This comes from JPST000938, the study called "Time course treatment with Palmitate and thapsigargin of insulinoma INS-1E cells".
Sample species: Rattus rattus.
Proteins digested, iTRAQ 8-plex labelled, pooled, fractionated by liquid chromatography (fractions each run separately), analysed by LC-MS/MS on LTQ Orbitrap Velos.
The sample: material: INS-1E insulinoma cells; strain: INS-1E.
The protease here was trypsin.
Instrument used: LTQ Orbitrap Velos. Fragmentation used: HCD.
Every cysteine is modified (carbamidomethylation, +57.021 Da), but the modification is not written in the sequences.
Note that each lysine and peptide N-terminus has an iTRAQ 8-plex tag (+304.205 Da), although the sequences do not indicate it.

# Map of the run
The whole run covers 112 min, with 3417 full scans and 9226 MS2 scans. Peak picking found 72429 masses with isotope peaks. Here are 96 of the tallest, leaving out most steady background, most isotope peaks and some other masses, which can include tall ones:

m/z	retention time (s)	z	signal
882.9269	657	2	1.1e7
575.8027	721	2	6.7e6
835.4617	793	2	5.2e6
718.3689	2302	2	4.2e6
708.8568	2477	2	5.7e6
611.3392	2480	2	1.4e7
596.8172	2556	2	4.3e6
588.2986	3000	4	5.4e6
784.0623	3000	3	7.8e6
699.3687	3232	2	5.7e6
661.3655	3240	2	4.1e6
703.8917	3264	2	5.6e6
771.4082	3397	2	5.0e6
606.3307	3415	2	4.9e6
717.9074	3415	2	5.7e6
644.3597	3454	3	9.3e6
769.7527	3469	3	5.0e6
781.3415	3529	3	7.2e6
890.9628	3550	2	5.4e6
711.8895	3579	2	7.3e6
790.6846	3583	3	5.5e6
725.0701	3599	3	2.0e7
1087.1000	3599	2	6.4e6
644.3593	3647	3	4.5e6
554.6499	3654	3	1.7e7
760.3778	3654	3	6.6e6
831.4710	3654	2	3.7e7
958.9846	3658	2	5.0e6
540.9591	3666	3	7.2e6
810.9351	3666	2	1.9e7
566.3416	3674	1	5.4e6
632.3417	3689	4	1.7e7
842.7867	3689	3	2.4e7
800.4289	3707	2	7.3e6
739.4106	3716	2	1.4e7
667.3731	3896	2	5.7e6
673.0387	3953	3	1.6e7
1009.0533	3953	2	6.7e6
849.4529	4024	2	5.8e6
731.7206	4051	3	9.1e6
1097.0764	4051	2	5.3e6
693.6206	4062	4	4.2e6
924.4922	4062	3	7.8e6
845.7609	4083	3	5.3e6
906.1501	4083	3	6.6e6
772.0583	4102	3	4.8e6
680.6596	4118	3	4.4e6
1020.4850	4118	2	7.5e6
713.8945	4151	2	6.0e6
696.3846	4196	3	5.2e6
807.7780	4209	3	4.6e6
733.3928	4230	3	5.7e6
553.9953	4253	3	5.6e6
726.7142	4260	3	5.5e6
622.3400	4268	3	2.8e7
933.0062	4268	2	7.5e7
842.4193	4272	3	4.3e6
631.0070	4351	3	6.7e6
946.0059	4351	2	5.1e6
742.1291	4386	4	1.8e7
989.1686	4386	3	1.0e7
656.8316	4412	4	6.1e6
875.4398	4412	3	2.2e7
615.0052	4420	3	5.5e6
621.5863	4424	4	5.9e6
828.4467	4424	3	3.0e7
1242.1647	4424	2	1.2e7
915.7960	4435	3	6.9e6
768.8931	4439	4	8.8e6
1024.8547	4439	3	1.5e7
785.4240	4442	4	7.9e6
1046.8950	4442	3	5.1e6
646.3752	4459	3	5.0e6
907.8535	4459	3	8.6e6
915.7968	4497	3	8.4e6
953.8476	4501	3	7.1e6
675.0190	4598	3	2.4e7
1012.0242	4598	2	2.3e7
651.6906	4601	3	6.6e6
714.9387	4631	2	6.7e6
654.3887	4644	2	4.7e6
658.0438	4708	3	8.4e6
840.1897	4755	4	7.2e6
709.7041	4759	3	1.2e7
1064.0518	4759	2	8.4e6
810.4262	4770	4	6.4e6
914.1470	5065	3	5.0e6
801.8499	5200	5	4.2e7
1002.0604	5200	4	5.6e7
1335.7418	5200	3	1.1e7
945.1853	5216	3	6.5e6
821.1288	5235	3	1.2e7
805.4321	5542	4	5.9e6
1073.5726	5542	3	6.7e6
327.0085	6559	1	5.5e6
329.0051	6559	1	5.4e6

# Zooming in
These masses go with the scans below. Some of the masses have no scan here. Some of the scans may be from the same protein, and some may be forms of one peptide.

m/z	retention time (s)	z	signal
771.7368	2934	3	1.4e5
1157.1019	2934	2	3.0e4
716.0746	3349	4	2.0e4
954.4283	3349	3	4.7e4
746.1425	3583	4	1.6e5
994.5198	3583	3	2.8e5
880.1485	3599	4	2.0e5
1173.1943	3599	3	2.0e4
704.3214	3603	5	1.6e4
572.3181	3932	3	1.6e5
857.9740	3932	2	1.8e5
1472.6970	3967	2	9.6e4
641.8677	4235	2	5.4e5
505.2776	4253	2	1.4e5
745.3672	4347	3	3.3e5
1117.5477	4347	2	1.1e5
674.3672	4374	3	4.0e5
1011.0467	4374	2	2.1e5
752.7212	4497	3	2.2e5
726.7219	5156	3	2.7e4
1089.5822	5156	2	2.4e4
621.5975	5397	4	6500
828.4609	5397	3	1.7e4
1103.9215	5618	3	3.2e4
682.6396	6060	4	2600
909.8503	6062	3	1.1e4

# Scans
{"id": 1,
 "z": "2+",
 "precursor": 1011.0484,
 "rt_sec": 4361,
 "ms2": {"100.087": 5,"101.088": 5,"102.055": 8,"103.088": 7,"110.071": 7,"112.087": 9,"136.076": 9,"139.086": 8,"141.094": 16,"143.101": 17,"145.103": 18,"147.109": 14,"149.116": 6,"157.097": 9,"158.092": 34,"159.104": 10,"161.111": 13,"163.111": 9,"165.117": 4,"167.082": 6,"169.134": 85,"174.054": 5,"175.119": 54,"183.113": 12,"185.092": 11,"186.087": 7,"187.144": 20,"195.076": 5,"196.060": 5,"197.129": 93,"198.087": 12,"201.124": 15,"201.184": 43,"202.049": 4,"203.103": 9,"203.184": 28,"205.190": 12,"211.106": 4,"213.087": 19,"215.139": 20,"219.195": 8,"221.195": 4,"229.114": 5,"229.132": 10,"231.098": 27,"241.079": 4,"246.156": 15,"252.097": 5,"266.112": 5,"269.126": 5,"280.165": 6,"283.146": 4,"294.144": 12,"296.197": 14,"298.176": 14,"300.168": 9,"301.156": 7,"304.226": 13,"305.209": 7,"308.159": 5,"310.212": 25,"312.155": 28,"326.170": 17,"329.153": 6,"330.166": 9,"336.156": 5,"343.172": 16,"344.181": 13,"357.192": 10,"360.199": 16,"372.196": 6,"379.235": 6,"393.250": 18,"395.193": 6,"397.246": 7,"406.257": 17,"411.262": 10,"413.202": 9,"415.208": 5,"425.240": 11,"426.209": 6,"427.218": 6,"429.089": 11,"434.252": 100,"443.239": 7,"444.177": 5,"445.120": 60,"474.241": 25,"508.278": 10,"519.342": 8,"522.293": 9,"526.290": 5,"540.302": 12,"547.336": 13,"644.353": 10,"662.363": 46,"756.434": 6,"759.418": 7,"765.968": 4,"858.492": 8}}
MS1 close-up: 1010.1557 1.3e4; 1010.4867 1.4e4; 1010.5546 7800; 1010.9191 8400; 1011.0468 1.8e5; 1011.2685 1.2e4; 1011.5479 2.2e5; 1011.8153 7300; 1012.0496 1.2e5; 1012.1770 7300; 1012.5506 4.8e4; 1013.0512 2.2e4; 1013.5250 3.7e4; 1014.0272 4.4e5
Best hit: ELDPVLTEVTLM[Oxidation]NAR
Certainty: 0.99
Protein: Conserved oligomeric Golgi complex subunit 4 (Cog4, A6IZ72, Rattus norvegicus)
Fragment ions: 102.055: immonium E, 112.087: immonium R-NH3, 158.092: y1-NH3, 175.119: y1, 229.132: y2-NH3, 246.156: y2, 305.209: whole tag, 310.212: internal-PVL, 312.155: internal-DPV, 326.170: internal-LDP, 330.166: internal-TEV, 343.172: y3-NH3, 344.181: internal-LTE, 360.199: y3, 406.257: a1, 411.262: internal-PVLT, 425.240: internal-LDPV, 434.252: b1, 443.239: y4-CH4SO, 519.342: a2, 540.302: internal-PVLTE, 547.336: b2, 644.353: b3-H2O, 662.363: b3, 756.434: y7-CH4SO, 759.418: b4, 858.492: b5

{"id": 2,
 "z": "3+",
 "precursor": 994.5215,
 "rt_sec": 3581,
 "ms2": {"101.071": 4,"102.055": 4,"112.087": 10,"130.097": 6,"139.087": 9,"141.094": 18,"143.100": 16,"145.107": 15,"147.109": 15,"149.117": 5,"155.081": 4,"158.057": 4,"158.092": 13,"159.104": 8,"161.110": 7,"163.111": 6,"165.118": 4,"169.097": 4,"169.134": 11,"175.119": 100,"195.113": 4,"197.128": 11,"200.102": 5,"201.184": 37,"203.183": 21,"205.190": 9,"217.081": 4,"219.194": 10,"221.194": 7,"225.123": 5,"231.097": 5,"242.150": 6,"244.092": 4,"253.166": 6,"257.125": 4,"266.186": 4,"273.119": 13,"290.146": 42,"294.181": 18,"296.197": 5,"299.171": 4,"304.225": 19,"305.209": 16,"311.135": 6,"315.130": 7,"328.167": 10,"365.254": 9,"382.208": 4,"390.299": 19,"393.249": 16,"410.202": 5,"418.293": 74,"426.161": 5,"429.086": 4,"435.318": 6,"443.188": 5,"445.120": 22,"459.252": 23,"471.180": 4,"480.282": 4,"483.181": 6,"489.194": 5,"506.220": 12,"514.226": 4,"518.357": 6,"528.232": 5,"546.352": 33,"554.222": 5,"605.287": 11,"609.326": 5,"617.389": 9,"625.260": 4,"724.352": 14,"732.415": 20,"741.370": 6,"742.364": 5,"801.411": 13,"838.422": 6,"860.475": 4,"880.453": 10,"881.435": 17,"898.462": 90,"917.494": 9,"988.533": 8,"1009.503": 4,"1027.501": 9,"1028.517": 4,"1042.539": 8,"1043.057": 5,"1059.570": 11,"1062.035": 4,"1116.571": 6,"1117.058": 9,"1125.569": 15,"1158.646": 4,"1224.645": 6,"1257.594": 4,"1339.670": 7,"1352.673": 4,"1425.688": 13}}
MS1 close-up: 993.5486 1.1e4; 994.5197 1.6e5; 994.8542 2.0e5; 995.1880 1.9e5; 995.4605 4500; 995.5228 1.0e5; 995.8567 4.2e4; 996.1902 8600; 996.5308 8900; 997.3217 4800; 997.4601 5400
Best hit: LQADQGAAVLREPATEEPPVVSEDR
Certainty: 0.99
Protein: Phosphatidylinositol 4-kinase type 2-beta (Pi4k2b, Q5XIL2, Rattus norvegicus)
Fragment ions: 101.071: immonium Q, 102.055: immonium E, 112.087: immonium R-NH3, 158.092: y1-NH3, 169.097: internal-PA, 169.134: internal-PV-CO, 175.119: y1, 195.113: internal-PP, 197.128: internal-PV, 200.102: internal-QA, 217.081: internal-SE, 231.097: internal-TE, 242.150: internal-AAV, 244.092: internal-DQ, 257.125: internal-QGA, 273.119: y2-NH3, 290.146: y2, 294.181: internal-PPV, 296.197: internal-PVV, 299.171: internal-GAAV, 305.209: whole tag, 315.130: internal-QAD, 390.299: a1, 393.249: internal-PPVV, 418.293: b1, 443.188: internal-QADQ, 480.282: internal-PPVVS, 489.194: y4-NH3, 506.220: y4, 518.357: a2, 528.232: internal-PATEE, 546.352: b2, 605.287: y5, 609.326: internal-PPVVSE, 617.389: b3, 732.415: b4, 801.411: y7, 860.475: b5, 880.453: y8-H2O, 881.435: y8-NH3, 898.462: y8, 917.494: b6, 988.533: b7, 1009.503: y9-H2O, 1027.501: y9, 1028.517: y9 M+1, 1042.539: b17 2+, 1043.057: b17 2+ M+1, 1059.570: b8, 1116.571: y21-H2O 2+, 1117.058: y21-NH3 2+, 1125.569: y21 2+, 1158.646: b9, 1257.594: y11, 1425.688: y13

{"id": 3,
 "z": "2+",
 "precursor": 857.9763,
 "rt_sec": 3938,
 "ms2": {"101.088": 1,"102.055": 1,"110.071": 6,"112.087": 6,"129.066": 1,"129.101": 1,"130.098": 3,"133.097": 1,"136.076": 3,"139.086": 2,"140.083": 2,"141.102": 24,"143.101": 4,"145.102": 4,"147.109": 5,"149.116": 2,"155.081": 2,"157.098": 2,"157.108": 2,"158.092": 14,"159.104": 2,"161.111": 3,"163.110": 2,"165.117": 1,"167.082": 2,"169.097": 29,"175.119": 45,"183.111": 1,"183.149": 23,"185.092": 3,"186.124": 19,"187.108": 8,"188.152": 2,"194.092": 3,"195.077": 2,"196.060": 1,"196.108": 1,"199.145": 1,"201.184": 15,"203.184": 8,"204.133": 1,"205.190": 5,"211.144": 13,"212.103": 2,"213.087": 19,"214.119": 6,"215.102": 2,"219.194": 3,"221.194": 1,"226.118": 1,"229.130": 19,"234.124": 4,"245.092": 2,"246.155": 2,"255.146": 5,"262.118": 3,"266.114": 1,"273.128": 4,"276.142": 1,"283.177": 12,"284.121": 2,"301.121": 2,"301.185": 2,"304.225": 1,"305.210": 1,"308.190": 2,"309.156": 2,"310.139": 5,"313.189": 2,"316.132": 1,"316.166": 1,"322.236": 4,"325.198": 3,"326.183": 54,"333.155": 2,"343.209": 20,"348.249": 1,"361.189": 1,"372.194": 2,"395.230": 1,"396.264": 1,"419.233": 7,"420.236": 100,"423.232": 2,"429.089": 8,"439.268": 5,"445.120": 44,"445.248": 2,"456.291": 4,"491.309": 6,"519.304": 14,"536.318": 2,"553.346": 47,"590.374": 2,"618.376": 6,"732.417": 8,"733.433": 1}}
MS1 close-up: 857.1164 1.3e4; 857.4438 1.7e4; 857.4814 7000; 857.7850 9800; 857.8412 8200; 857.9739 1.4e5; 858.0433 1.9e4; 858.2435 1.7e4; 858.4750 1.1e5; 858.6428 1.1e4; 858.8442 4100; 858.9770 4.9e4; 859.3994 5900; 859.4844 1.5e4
Best hit: DVVNFAPDPLPAR
Certainty: 0.99
Protein: Cytosolic endo-beta-N-acetylglucosaminidase (Engase, A6HL61, Rattus norvegicus)
Fragment ions: 112.087: immonium R-NH3, 141.102: internal-AP-CO, 157.108: y1-H2O, 158.092: y1-NH3, 169.097: internal-AP, 175.119: y1, 183.149: internal-PL-CO, 185.092: internal-PD-CO, 186.124: internal-VN-CO, 199.145: internal-VV, 211.144: internal-PL, 213.087: internal-PD, 214.119: internal-VN, 229.130: y2-NH3, 234.124: internal-NF-CO, 246.155: y2, 262.118: internal-NF, 284.121: internal-APD, 305.210: whole tag, 310.139: internal-PDP, 313.189: internal-VVN, 316.166: internal-FAP, 325.198: y3-H2O, 326.183: y3-NH3, 333.155: internal-NFA, 343.209: y3, 361.189: internal-VNF, 420.236: b1, 439.268: y4-NH3, 456.291: y4, 491.309: a2, 519.304: b2, 536.318: y5-NH3, 553.346: y5, 590.374: a3, 618.376: b3, 732.417: b4

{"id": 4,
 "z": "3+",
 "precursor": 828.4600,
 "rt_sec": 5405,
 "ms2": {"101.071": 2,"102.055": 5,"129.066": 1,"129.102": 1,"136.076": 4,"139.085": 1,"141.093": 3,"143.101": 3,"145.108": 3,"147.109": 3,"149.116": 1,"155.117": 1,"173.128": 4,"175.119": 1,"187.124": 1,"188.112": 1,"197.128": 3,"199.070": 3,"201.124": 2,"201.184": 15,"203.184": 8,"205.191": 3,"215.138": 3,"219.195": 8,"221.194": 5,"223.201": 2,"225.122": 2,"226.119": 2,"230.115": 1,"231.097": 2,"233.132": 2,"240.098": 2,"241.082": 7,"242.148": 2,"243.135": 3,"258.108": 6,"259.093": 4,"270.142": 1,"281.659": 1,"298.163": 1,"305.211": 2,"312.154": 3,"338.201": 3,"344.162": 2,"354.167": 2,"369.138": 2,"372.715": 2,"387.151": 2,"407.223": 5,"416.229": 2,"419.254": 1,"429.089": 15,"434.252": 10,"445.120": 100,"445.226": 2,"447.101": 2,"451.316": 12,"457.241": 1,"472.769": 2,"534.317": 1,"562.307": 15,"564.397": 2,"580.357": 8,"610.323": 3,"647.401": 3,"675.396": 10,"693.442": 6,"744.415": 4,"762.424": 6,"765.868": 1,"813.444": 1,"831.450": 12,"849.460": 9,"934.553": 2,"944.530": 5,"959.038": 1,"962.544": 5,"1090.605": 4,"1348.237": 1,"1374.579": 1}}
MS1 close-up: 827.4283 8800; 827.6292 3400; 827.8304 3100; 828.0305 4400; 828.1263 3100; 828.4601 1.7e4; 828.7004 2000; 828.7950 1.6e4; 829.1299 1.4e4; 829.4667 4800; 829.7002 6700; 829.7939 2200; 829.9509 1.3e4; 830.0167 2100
Best hit: EQLSSLQEELESLLEK
Certainty: 0.99
Protein: Transcription initiation factor TFIID subunit 7 (Taf7, A0A8I6ABH9, Rattus norvegicus)
Fragment ions: 101.071: immonium Q, 102.055: immonium E, 305.211: whole tag, 369.138: internal-QEE-H2O, 387.151: internal-QEE, 434.252: b1, 451.316: y1, 534.317: a2, 562.307: b2, 580.357: y2, 647.401: a3, 675.396: b3, 693.442: y3, 744.415: b4-H2O, 762.424: b4, 831.450: b5-H2O, 849.460: b5, 934.553: a6, 944.530: b6-H2O, 962.544: b6, 1090.605: b7

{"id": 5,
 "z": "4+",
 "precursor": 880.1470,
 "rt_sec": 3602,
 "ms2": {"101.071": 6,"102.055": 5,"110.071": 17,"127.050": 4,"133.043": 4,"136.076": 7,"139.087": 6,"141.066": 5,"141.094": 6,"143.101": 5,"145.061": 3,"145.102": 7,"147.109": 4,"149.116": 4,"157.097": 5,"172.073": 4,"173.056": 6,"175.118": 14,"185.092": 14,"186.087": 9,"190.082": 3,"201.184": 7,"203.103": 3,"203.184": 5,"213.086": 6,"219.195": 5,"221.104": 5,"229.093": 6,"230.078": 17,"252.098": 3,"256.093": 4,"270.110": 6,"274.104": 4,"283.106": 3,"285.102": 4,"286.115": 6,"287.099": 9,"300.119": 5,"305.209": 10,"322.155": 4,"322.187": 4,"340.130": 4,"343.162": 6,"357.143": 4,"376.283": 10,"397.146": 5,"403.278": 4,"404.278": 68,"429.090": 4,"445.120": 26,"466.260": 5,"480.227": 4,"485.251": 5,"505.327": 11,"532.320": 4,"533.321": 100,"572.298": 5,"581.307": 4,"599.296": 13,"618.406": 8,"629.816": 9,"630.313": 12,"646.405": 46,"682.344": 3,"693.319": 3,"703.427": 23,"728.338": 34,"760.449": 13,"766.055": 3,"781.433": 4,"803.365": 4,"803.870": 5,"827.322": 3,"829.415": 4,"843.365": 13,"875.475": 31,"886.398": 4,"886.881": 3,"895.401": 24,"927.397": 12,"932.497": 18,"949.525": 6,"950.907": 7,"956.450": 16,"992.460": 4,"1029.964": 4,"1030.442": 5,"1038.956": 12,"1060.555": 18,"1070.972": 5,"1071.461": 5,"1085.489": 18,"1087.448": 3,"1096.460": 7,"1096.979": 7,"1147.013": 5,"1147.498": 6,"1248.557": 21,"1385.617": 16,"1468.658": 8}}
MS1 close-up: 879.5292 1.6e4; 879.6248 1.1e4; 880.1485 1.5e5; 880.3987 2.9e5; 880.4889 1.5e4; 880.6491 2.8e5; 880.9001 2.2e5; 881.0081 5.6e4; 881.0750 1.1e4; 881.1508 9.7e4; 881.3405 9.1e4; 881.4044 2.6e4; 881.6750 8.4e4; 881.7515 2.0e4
Best hit: VEIGGDGQTTDGTEPSHM[Oxidation]HYELDENYFR
Certainty: 0.99
Protein: Galactocerebrosidase (Galc, G3V6H1, Rattus norvegicus)
Fragment ions: 101.071: immonium Q, 102.055: immonium E, 110.071: immonium H, 136.076: immonium Y, 145.061: internal-GD-CO, 157.097: internal-PS-CO, 173.056: internal-GD, 175.118: y1, 185.092: internal-PS, 186.087: internal-GQ, 203.103: internal-TT, 230.078: internal-GGD, 256.093: internal-TDG-H2O, 274.104: internal-TDG, 285.102: internal-HM[Oxidation], 287.099: internal-GGDG, 305.209: whole tag, 322.155: internal-PSH, 322.187: y2, 343.162: internal-IGGD, 376.283: a1, 404.278: b1, 485.251: y3, 505.327: a2, 533.321: b2, 599.296: y4, 618.406: a3, 646.405: b3, 693.319: y10 2+, 703.427: b4, 728.338: y5, 760.449: b5, 843.365: y6, 875.475: b6, 895.401: y14-CH4SO 2+, 927.397: y14 2+, 932.497: b7, 956.450: y7, 1038.956: y17-CH4SO 2+, 1060.555: b8, 1070.972: y17 2+, 1071.461: y17 2+ M+1, 1085.489: y8, 1248.557: y9, 1385.617: y10, 1468.658: y11-CH4SO

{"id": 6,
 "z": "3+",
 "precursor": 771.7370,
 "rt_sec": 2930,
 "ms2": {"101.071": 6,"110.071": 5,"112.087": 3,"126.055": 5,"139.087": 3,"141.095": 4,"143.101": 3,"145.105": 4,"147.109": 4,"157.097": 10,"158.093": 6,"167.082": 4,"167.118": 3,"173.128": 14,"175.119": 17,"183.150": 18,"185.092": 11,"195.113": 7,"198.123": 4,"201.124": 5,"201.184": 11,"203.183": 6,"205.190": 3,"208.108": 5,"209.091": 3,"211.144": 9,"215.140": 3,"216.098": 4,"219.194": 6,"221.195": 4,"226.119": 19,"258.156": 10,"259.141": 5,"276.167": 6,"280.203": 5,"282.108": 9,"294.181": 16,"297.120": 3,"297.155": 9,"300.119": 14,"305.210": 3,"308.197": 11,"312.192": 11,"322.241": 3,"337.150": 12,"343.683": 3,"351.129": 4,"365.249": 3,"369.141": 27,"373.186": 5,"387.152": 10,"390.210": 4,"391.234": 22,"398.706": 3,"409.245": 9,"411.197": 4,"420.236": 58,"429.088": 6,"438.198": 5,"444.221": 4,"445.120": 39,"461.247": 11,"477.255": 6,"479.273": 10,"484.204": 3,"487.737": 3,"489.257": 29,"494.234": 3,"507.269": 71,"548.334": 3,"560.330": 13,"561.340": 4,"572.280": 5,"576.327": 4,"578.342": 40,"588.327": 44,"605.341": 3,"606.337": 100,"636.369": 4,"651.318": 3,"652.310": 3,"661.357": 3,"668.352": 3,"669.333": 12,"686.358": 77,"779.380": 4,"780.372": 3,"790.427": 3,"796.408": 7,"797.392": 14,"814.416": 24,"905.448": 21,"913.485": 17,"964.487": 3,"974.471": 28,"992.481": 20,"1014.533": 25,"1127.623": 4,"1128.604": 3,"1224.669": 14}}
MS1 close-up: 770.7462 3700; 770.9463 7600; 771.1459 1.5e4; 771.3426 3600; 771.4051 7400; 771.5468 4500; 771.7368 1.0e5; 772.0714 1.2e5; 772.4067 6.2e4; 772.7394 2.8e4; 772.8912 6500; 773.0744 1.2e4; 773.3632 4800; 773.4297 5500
Best hit: DSVPSDSPPITVQPQANTR
Certainty: 0.99
Protein: AVL9 cell migration associated (Avl9, A0ABK0LC07, Rattus norvegicus)
Fragment ions: 101.071: immonium Q, 112.087: immonium R-NH3, 157.097: internal-PS-CO, 158.093: y1-NH3, 167.082: internal-PS-H2O, 167.118: internal-PP-CO, 173.128: internal-TV-CO, 175.119: y1, 183.150: internal-PI-CO, 185.092: internal-PS, 195.113: internal-PP, 198.123: internal-QP-CO, 201.124: internal-TV, 211.144: internal-PI, 215.140: internal-IT, 216.098: internal-NT, 226.119: internal-QP, 258.156: y2-H2O, 259.141: y2-NH3, 276.167: y2, 282.108: internal-PSD-H2O, 294.181: internal-PIT-H2O, 297.155: internal-PQA, 300.119: internal-PSD, 305.210: whole tag, 308.197: internal-PPI, 312.192: internal-PIT, 343.683: y6 2+, 373.186: y3-NH3, 387.152: internal-PSDS, 390.210: y3, 398.706: y7-H2O 2+, 409.245: internal-PPIT, 411.197: internal-PQAN, 420.236: b1, 444.221: y4-NH3, 461.247: y4, 479.273: a2, 484.204: internal-PSDSP, 489.257: b2-H2O, 507.269: b2, 572.280: y5-NH3, 578.342: a3, 588.327: b3-H2O, 606.337: b3, 636.369: internal-PPITVQ, 661.357: y12 2+, 668.352: y6-H2O, 669.333: y6-NH3, 686.358: y6, 790.427: b5, 796.408: y7-H2O, 797.392: y7-NH3, 814.416: y7, 905.448: b6, 913.485: y8, 964.487: a7, 974.471: b7-H2O, 992.481: b7, 1014.533: y9, 1127.623: y10, 1224.669: y11

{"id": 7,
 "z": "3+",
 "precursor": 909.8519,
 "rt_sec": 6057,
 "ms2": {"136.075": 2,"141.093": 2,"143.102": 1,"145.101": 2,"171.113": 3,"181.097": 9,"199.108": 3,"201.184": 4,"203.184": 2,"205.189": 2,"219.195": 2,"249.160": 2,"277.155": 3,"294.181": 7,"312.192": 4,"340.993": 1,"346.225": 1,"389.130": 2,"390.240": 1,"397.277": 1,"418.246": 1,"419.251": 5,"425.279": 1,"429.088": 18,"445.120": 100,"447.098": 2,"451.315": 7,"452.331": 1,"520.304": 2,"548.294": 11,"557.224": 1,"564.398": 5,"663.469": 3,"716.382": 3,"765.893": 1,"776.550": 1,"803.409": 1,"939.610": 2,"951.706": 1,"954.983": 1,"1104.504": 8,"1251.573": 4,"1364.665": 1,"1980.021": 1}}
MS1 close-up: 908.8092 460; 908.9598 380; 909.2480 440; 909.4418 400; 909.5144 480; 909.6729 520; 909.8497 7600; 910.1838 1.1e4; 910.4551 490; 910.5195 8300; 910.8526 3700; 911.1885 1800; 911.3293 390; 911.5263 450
Best hit: NEPASADDFLPTLIYIVLK
Certainty: 0.99
Protein: RAB guanine nucleotide exchange factor 1 (Rabgef1, A0A8I6ABA8, Rattus norvegicus)
Fragment ions: 136.075: immonium Y, 294.181: internal-LPT-H2O, 312.192: internal-LPT, 389.130: internal-SADD, 390.240: internal-LIY, 419.251: b1, 425.279: internal-LPTL, 451.315: y1, 520.304: a2, 548.294: b2, 557.224: internal-PASADD, 564.398: y2, 663.469: y3, 716.382: b4, 776.550: y4, 803.409: b5, 939.610: y5, 1104.504: b8, 1251.573: b9, 1364.665: b10

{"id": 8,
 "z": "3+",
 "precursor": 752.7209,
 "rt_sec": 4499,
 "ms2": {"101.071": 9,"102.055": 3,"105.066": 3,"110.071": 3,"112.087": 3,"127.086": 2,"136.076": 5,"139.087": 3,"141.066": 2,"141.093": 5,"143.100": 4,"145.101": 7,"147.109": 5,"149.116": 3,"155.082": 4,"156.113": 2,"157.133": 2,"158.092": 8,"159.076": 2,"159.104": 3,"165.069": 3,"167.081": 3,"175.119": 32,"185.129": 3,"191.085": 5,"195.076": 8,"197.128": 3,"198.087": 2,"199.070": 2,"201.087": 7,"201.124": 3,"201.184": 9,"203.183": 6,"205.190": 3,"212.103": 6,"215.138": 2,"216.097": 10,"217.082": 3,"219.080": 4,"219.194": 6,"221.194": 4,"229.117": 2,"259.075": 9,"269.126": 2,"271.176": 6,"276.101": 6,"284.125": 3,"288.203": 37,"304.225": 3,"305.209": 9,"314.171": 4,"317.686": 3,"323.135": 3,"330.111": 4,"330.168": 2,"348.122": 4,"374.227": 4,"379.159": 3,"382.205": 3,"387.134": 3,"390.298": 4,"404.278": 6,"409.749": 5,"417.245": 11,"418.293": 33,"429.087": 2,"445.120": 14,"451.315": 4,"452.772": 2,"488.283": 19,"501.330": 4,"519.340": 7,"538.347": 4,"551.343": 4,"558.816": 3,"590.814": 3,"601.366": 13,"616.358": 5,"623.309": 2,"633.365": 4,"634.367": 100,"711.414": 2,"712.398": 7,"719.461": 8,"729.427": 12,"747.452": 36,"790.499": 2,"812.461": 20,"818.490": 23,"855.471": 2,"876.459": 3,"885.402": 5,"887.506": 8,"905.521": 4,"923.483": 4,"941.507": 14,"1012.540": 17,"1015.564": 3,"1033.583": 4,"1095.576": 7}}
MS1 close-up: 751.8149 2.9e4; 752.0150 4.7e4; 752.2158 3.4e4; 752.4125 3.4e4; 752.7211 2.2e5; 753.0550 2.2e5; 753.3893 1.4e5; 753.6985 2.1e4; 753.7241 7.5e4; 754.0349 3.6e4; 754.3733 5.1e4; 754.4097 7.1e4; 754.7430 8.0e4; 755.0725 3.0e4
Best hit: LTDLASQM[Oxidation]AEM[Oxidation]QLAELR
Certainty: 0.99
Protein: SPATS2-like protein (Spats2l, Q5U2T3, Rattus norvegicus)
Fragment ions: 101.071: immonium Q, 102.055: immonium E, 112.087: immonium R-NH3, 141.066: internal-AS-H2O, 157.133: internal-LA-CO, 158.092: y1-NH3, 159.076: internal-AS, 175.119: y1, 185.129: internal-LA, 191.085: internal-M[Oxidation]A-CO, 198.087: internal-SQ-H2O, 199.070: internal-TD-H2O, 201.087: internal-AE, 201.124: internal-DL-CO, 216.097: internal-SQ, 217.082: internal-TD, 219.080: internal-M[Oxidation]A, 229.117: internal-DL, 271.176: y2-NH3, 276.101: internal-QM[Oxidation], 288.203: y2, 305.209: whole tag, 314.171: internal-LAE, 330.111: internal-M[Oxidation]AE-H2O, 330.168: internal-TDL, 348.122: internal-M[Oxidation]AE, 390.298: a1, 417.245: y3, 418.293: b1, 488.283: y4, 501.330: b2-H2O, 519.340: b2, 601.366: y5, 616.358: b3-H2O, 634.367: b3, 711.414: y6-H2O, 712.398: y6-NH3, 719.461: a4, 729.427: y6, 747.452: b4, 790.499: a5, 812.461: y7-CH4SO, 818.490: b5, 876.459: y7, 887.506: b6-H2O, 905.521: b6, 941.507: y8-CH4SO, 1012.540: y9-CH4SO, 1015.564: b7-H2O, 1033.583: b7

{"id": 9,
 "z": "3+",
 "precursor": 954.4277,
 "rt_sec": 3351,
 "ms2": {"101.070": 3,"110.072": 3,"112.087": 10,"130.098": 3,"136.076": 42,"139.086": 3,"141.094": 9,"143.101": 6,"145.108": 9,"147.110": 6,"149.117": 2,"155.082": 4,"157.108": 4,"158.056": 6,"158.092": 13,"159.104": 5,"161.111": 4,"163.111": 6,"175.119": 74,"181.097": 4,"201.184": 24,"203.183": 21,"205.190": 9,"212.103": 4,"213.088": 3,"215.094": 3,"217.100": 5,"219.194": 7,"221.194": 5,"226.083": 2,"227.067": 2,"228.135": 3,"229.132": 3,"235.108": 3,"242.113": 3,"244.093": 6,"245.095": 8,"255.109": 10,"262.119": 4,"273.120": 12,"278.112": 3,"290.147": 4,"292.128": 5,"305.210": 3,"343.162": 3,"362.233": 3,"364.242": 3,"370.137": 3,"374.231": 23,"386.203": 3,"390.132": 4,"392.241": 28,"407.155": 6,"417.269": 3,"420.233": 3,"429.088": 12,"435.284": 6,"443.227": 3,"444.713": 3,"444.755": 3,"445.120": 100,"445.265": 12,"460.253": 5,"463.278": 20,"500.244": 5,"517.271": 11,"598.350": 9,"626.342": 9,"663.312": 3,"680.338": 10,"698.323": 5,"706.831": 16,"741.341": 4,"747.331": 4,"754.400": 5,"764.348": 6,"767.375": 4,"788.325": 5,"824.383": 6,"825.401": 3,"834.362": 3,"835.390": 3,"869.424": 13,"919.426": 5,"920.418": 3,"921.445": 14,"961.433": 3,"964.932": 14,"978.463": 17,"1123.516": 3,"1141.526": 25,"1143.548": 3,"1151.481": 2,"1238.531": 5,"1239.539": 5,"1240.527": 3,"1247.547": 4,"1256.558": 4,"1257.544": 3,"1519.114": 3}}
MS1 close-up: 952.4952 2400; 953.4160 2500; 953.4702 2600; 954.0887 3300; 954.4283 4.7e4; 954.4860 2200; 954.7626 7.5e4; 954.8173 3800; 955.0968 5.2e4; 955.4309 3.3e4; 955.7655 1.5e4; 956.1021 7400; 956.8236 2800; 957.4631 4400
Best hit: SAYQDFNGM[Oxidation]DRDYGPGSYGGLDR
Certainty: 0.99
Protein: DBIRD complex subunit ZNF326 (Zfp326, A0ABK0LL74, Rattus norvegicus)
Fragment ions: 101.070: immonium Q, 112.087: immonium R-NH3, 136.076: immonium Y, 155.082: internal-GP, 157.108: y1-H2O, 158.092: y1-NH3, 175.119: y1, 212.103: internal-GPG, 228.135: internal-GGL, 235.108: internal-AY, 242.113: internal-PGS, 244.093: internal-QD, 262.119: internal-FN, 273.120: y2-NH3, 278.112: internal-YGG, 290.147: y2, 292.128: internal-YQ, 305.210: whole tag, 343.162: internal-GGLD, 364.242: a1, 386.203: y3-NH3, 392.241: b1, 407.155: internal-YQD, 435.284: a2, 443.227: y4-NH3, 445.265: b2-H2O, 460.253: y4, 463.278: b2, 500.244: y5-NH3, 517.271: y5, 598.350: a3, 626.342: b3, 663.312: y6-NH3, 680.338: y6, 698.323: y13-NH3 2+, 706.831: y13 2+, 754.400: b4, 764.348: y14 2+, 767.375: y7, 824.383: y8, 869.424: b5, 921.445: y9, 961.433: y10-NH3, 978.463: y10, 1123.516: y11-H2O, 1141.526: y11, 1238.531: y12-H2O, 1239.539: y12-NH3, 1240.527: y12-NH3 M+1, 1256.558: y12, 1257.544: y12 M+1

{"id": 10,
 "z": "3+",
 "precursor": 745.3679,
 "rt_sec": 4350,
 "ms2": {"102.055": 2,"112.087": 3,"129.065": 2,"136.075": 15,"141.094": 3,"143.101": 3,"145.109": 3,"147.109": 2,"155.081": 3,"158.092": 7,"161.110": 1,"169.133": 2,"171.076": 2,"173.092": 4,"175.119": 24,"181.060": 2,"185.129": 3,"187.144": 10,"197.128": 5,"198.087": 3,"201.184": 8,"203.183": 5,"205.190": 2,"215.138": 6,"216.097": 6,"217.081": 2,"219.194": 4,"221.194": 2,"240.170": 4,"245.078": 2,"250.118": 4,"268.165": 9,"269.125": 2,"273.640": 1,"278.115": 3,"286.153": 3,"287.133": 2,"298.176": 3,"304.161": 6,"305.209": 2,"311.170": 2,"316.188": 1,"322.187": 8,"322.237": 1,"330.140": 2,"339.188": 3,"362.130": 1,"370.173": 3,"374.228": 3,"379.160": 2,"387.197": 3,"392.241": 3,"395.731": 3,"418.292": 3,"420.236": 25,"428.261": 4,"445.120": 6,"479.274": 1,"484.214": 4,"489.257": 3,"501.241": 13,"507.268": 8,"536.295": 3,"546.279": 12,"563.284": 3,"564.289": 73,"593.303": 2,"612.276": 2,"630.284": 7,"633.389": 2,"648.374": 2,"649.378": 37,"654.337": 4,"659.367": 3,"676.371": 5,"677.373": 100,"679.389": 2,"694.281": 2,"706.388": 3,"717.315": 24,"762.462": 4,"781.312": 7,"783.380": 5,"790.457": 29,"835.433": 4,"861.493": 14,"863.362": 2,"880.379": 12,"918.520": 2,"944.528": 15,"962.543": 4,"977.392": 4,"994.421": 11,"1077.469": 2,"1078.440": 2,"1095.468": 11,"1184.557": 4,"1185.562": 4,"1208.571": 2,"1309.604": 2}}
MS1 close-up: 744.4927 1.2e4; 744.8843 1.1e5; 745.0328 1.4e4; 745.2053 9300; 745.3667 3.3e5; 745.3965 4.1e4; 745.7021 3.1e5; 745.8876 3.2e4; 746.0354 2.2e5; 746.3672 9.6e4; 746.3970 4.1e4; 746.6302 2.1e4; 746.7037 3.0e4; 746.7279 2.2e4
Best hit: DSGIIATLTNYSENM[Oxidation]ER
Certainty: 0.99
Protein: Protein TANC2 (Tanc2, F1LTE0, Rattus norvegicus)
Fragment ions: 102.055: immonium E, 112.087: immonium R-NH3, 136.075: immonium Y, 155.081: internal-AT-H2O, 158.092: y1-NH3, 173.092: internal-AT, 175.119: y1, 185.129: internal-IA, 187.144: internal-TL-CO, 197.128: internal-TL-H2O, 198.087: internal-TN-H2O, 215.138: internal-TL, 216.097: internal-TN, 217.081: internal-SE, 250.118: internal-NY-CO, 278.115: internal-NY, 286.153: y2-H2O, 287.133: y2-NH3, 298.176: internal-TLT-H2O, 304.161: y2, 305.209: whole tag, 316.188: internal-TLT, 379.160: internal-TNY, 387.197: y3-CH4SO, 392.241: a1, 420.236: b1, 479.274: a2, 489.257: b2-H2O, 501.241: y4-CH4SO, 507.268: b2, 536.295: a3, 546.279: b3-H2O, 564.289: b3, 630.284: y5-CH4SO, 649.378: a4, 659.367: b4-H2O, 677.373: b4, 694.281: y5, 717.315: y6-CH4SO, 762.462: a5, 781.312: y6, 790.457: b5, 861.493: b6, 880.379: y7-CH4SO, 944.528: b7-H2O, 962.543: b7, 994.421: y8-CH4SO, 1095.468: y9-CH4SO, 1309.604: y11-CH4SO
Apparently also in the isolation window: SFDEIAAEFR (2+), giving 322.187: y2, 593.303: y5, 654.337: b3, 706.388: y6, 783.380: b4, 835.433: y7

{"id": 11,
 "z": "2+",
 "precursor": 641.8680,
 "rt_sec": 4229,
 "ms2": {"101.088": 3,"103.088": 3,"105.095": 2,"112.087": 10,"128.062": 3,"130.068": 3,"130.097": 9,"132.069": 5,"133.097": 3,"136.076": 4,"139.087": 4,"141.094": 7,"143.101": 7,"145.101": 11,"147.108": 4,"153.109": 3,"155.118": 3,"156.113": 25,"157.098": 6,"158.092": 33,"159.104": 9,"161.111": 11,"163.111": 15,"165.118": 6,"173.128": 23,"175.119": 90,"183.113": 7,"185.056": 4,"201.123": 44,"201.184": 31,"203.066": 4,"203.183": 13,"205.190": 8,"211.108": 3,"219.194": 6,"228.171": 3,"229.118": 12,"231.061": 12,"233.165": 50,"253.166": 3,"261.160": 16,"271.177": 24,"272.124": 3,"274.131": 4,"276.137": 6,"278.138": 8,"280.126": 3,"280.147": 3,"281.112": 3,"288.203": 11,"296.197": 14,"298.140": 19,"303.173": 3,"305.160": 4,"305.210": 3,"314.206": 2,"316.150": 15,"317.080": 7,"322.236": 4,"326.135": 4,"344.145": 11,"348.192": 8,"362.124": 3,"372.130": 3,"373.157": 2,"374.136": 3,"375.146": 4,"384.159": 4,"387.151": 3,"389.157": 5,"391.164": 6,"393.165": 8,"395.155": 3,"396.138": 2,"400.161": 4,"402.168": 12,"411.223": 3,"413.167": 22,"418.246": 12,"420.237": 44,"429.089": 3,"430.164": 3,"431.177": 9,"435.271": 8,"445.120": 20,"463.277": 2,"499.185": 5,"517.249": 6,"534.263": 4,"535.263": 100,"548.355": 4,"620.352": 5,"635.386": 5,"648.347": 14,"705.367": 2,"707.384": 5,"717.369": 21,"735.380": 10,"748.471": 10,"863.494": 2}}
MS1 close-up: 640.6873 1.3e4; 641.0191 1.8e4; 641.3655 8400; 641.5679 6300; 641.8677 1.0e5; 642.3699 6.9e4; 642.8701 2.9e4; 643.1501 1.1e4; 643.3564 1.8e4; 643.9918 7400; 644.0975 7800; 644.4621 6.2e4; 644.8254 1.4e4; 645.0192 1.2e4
Best hit: DDISIFLR
Certainty: 0.99
Protein: Ataxin-10 (Atxn10, Q9ER24, Rattus norvegicus)
Fragment ions: 112.087: immonium R-NH3, 158.092: y1-NH3, 175.119: y1, 271.177: y2-NH3, 288.203: y2, 296.197: internal-ISI-H2O, 298.140: internal-DIS-H2O, 305.210: whole tag, 314.206: internal-ISI, 316.150: internal-DIS, 348.192: internal-SIF, 418.246: y3-NH3, 420.237: b1, 435.271: y3, 517.249: b2-H2O, 535.263: b2, 548.355: y4, 620.352: a3, 635.386: y5, 648.347: b3, 707.384: a4, 717.369: b4-H2O, 735.380: b4, 748.471: y6, 863.494: y7

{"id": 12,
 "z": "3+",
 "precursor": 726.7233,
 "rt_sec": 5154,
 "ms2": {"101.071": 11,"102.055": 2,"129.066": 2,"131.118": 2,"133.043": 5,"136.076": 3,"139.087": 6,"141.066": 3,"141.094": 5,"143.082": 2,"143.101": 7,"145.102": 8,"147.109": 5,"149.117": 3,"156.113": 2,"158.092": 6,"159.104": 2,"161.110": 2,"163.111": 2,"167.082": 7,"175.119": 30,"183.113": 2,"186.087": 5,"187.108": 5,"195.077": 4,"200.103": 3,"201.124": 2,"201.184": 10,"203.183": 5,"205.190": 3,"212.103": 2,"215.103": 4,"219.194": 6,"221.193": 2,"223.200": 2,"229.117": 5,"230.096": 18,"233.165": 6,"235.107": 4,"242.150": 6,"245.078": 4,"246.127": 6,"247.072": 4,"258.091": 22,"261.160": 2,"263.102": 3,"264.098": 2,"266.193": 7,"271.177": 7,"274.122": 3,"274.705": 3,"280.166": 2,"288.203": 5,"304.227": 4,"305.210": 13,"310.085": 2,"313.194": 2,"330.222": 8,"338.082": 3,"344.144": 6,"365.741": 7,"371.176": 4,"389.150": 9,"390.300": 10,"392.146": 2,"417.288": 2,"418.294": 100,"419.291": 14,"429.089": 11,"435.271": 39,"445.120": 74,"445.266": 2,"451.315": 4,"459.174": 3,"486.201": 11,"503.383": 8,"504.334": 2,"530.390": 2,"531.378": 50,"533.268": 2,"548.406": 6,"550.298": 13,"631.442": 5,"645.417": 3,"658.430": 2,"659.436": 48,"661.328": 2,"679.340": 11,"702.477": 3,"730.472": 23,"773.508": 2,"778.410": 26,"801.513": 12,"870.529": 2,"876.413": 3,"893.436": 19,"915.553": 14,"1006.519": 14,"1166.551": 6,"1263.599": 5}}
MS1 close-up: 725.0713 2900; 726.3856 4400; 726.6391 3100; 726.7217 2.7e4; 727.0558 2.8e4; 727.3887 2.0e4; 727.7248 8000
Best hit: LLQAANPCLDVEDFLR
Certainty: 0.99
Protein: Zinc finger CCHC domain-containing protein 12 (Zcchc12, Q5HZA3, Rattus norvegicus)
Fragment ions: 101.071: immonium Q, 102.055: immonium E, 133.043: immonium C(cam), 143.082: internal-AA, 158.092: y1-NH3, 175.119: y1, 186.087: internal-AN, 187.108: internal-DV-CO, 200.103: internal-QA, 201.124: internal-LD-CO, 212.103: internal-NP, 215.103: internal-DV, 229.117: internal-LD, 230.096: internal-PC-CO, 233.165: internal-FL-CO, 235.107: internal-DF-CO, 242.150: internal-LQ, 245.078: internal-ED, 246.127: internal-CL-CO, 258.091: internal-PC, 261.160: internal-FL, 263.102: internal-DF, 271.177: y2-NH3, 274.122: internal-CL, 288.203: y2, 305.210: whole tag, 344.144: internal-DVE, 371.176: internal-PCL, 389.150: internal-CLD, 390.300: a1, 392.146: internal-EDF, 418.294: b1, 419.291: b1 M+1, 435.271: y3, 459.174: internal-DVED, 486.201: internal-PCLD, 503.383: a2, 531.378: b2, 533.268: y4-NH3, 550.298: y4, 631.442: a3, 659.436: b3, 661.328: y5-H2O, 679.340: y5, 702.477: a4, 730.472: b4, 773.508: a5, 778.410: y6, 801.513: b5, 876.413: y7-NH3, 893.436: y7, 915.553: b6, 1006.519: y8, 1166.551: y9, 1263.599: y10

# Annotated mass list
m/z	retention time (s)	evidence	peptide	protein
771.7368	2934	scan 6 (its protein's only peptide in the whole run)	DSVPSDSPPITVQPQANTR	Avl9 (rests on one peptide)
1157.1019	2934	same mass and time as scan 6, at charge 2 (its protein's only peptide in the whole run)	DSVPSDSPPITVQPQANTR	Avl9 (rests on one peptide)
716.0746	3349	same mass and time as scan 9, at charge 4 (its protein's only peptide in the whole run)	SAYQDFNGM[Oxidation]DRDYGPGSYGGLDR	Zfp326 (rests on one peptide)
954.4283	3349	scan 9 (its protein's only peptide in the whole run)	SAYQDFNGM[Oxidation]DRDYGPGSYGGLDR	Zfp326 (rests on one peptide)
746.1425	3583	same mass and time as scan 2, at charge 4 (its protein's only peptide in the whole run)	LQADQGAAVLREPATEEPPVVSEDR	Pi4k2b (rests on one peptide)
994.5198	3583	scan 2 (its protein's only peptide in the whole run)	LQADQGAAVLREPATEEPPVVSEDR	Pi4k2b (rests on one peptide)
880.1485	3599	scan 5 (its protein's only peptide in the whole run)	VEIGGDGQTTDGTEPSHM[Oxidation]HYELDENYFR	Galc (rests on one peptide)
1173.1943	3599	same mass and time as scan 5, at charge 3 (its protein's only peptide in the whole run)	VEIGGDGQTTDGTEPSHM[Oxidation]HYELDENYFR	Galc (rests on one peptide)
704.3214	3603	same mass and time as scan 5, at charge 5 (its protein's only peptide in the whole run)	VEIGGDGQTTDGTEPSHM[Oxidation]HYELDENYFR	Galc (rests on one peptide)
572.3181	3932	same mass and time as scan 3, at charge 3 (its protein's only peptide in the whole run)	DVVNFAPDPLPAR	Engase (rests on one peptide)
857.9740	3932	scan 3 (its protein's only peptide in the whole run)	DVVNFAPDPLPAR	Engase (rests on one peptide)
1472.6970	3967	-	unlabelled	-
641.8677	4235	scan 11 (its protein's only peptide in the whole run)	DDISIFLR	Atxn10 (rests on one peptide)
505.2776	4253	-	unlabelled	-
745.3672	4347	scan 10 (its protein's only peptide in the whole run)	DSGIIATLTNYSENM[Oxidation]ER	Tanc2 (rests on one peptide)
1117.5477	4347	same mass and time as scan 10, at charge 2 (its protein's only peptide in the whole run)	DSGIIATLTNYSENM[Oxidation]ER	Tanc2 (rests on one peptide)
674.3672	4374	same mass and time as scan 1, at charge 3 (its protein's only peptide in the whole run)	ELDPVLTEVTLM[Oxidation]NAR	Cog4 (rests on one peptide)
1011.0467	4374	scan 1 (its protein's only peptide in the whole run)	ELDPVLTEVTLM[Oxidation]NAR	Cog4 (rests on one peptide)
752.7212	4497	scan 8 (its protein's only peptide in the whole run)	LTDLASQM[Oxidation]AEM[Oxidation]QLAELR	Spats2l (rests on one peptide)
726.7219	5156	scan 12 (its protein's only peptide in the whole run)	LLQAANPCLDVEDFLR	Zcchc12 (rests on one peptide)
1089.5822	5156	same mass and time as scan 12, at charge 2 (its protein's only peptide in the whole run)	LLQAANPCLDVEDFLR	Zcchc12 (rests on one peptide)
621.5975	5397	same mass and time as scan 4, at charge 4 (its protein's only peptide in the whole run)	EQLSSLQEELESLLEK	Taf7 (rests on one peptide)
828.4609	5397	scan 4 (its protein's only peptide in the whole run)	EQLSSLQEELESLLEK	Taf7 (rests on one peptide)
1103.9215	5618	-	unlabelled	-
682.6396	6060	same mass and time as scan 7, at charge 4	NEPASADDFLPTLIYIVLK	Rabgef1
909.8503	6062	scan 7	NEPASADDFLPTLIYIVLK	Rabgef1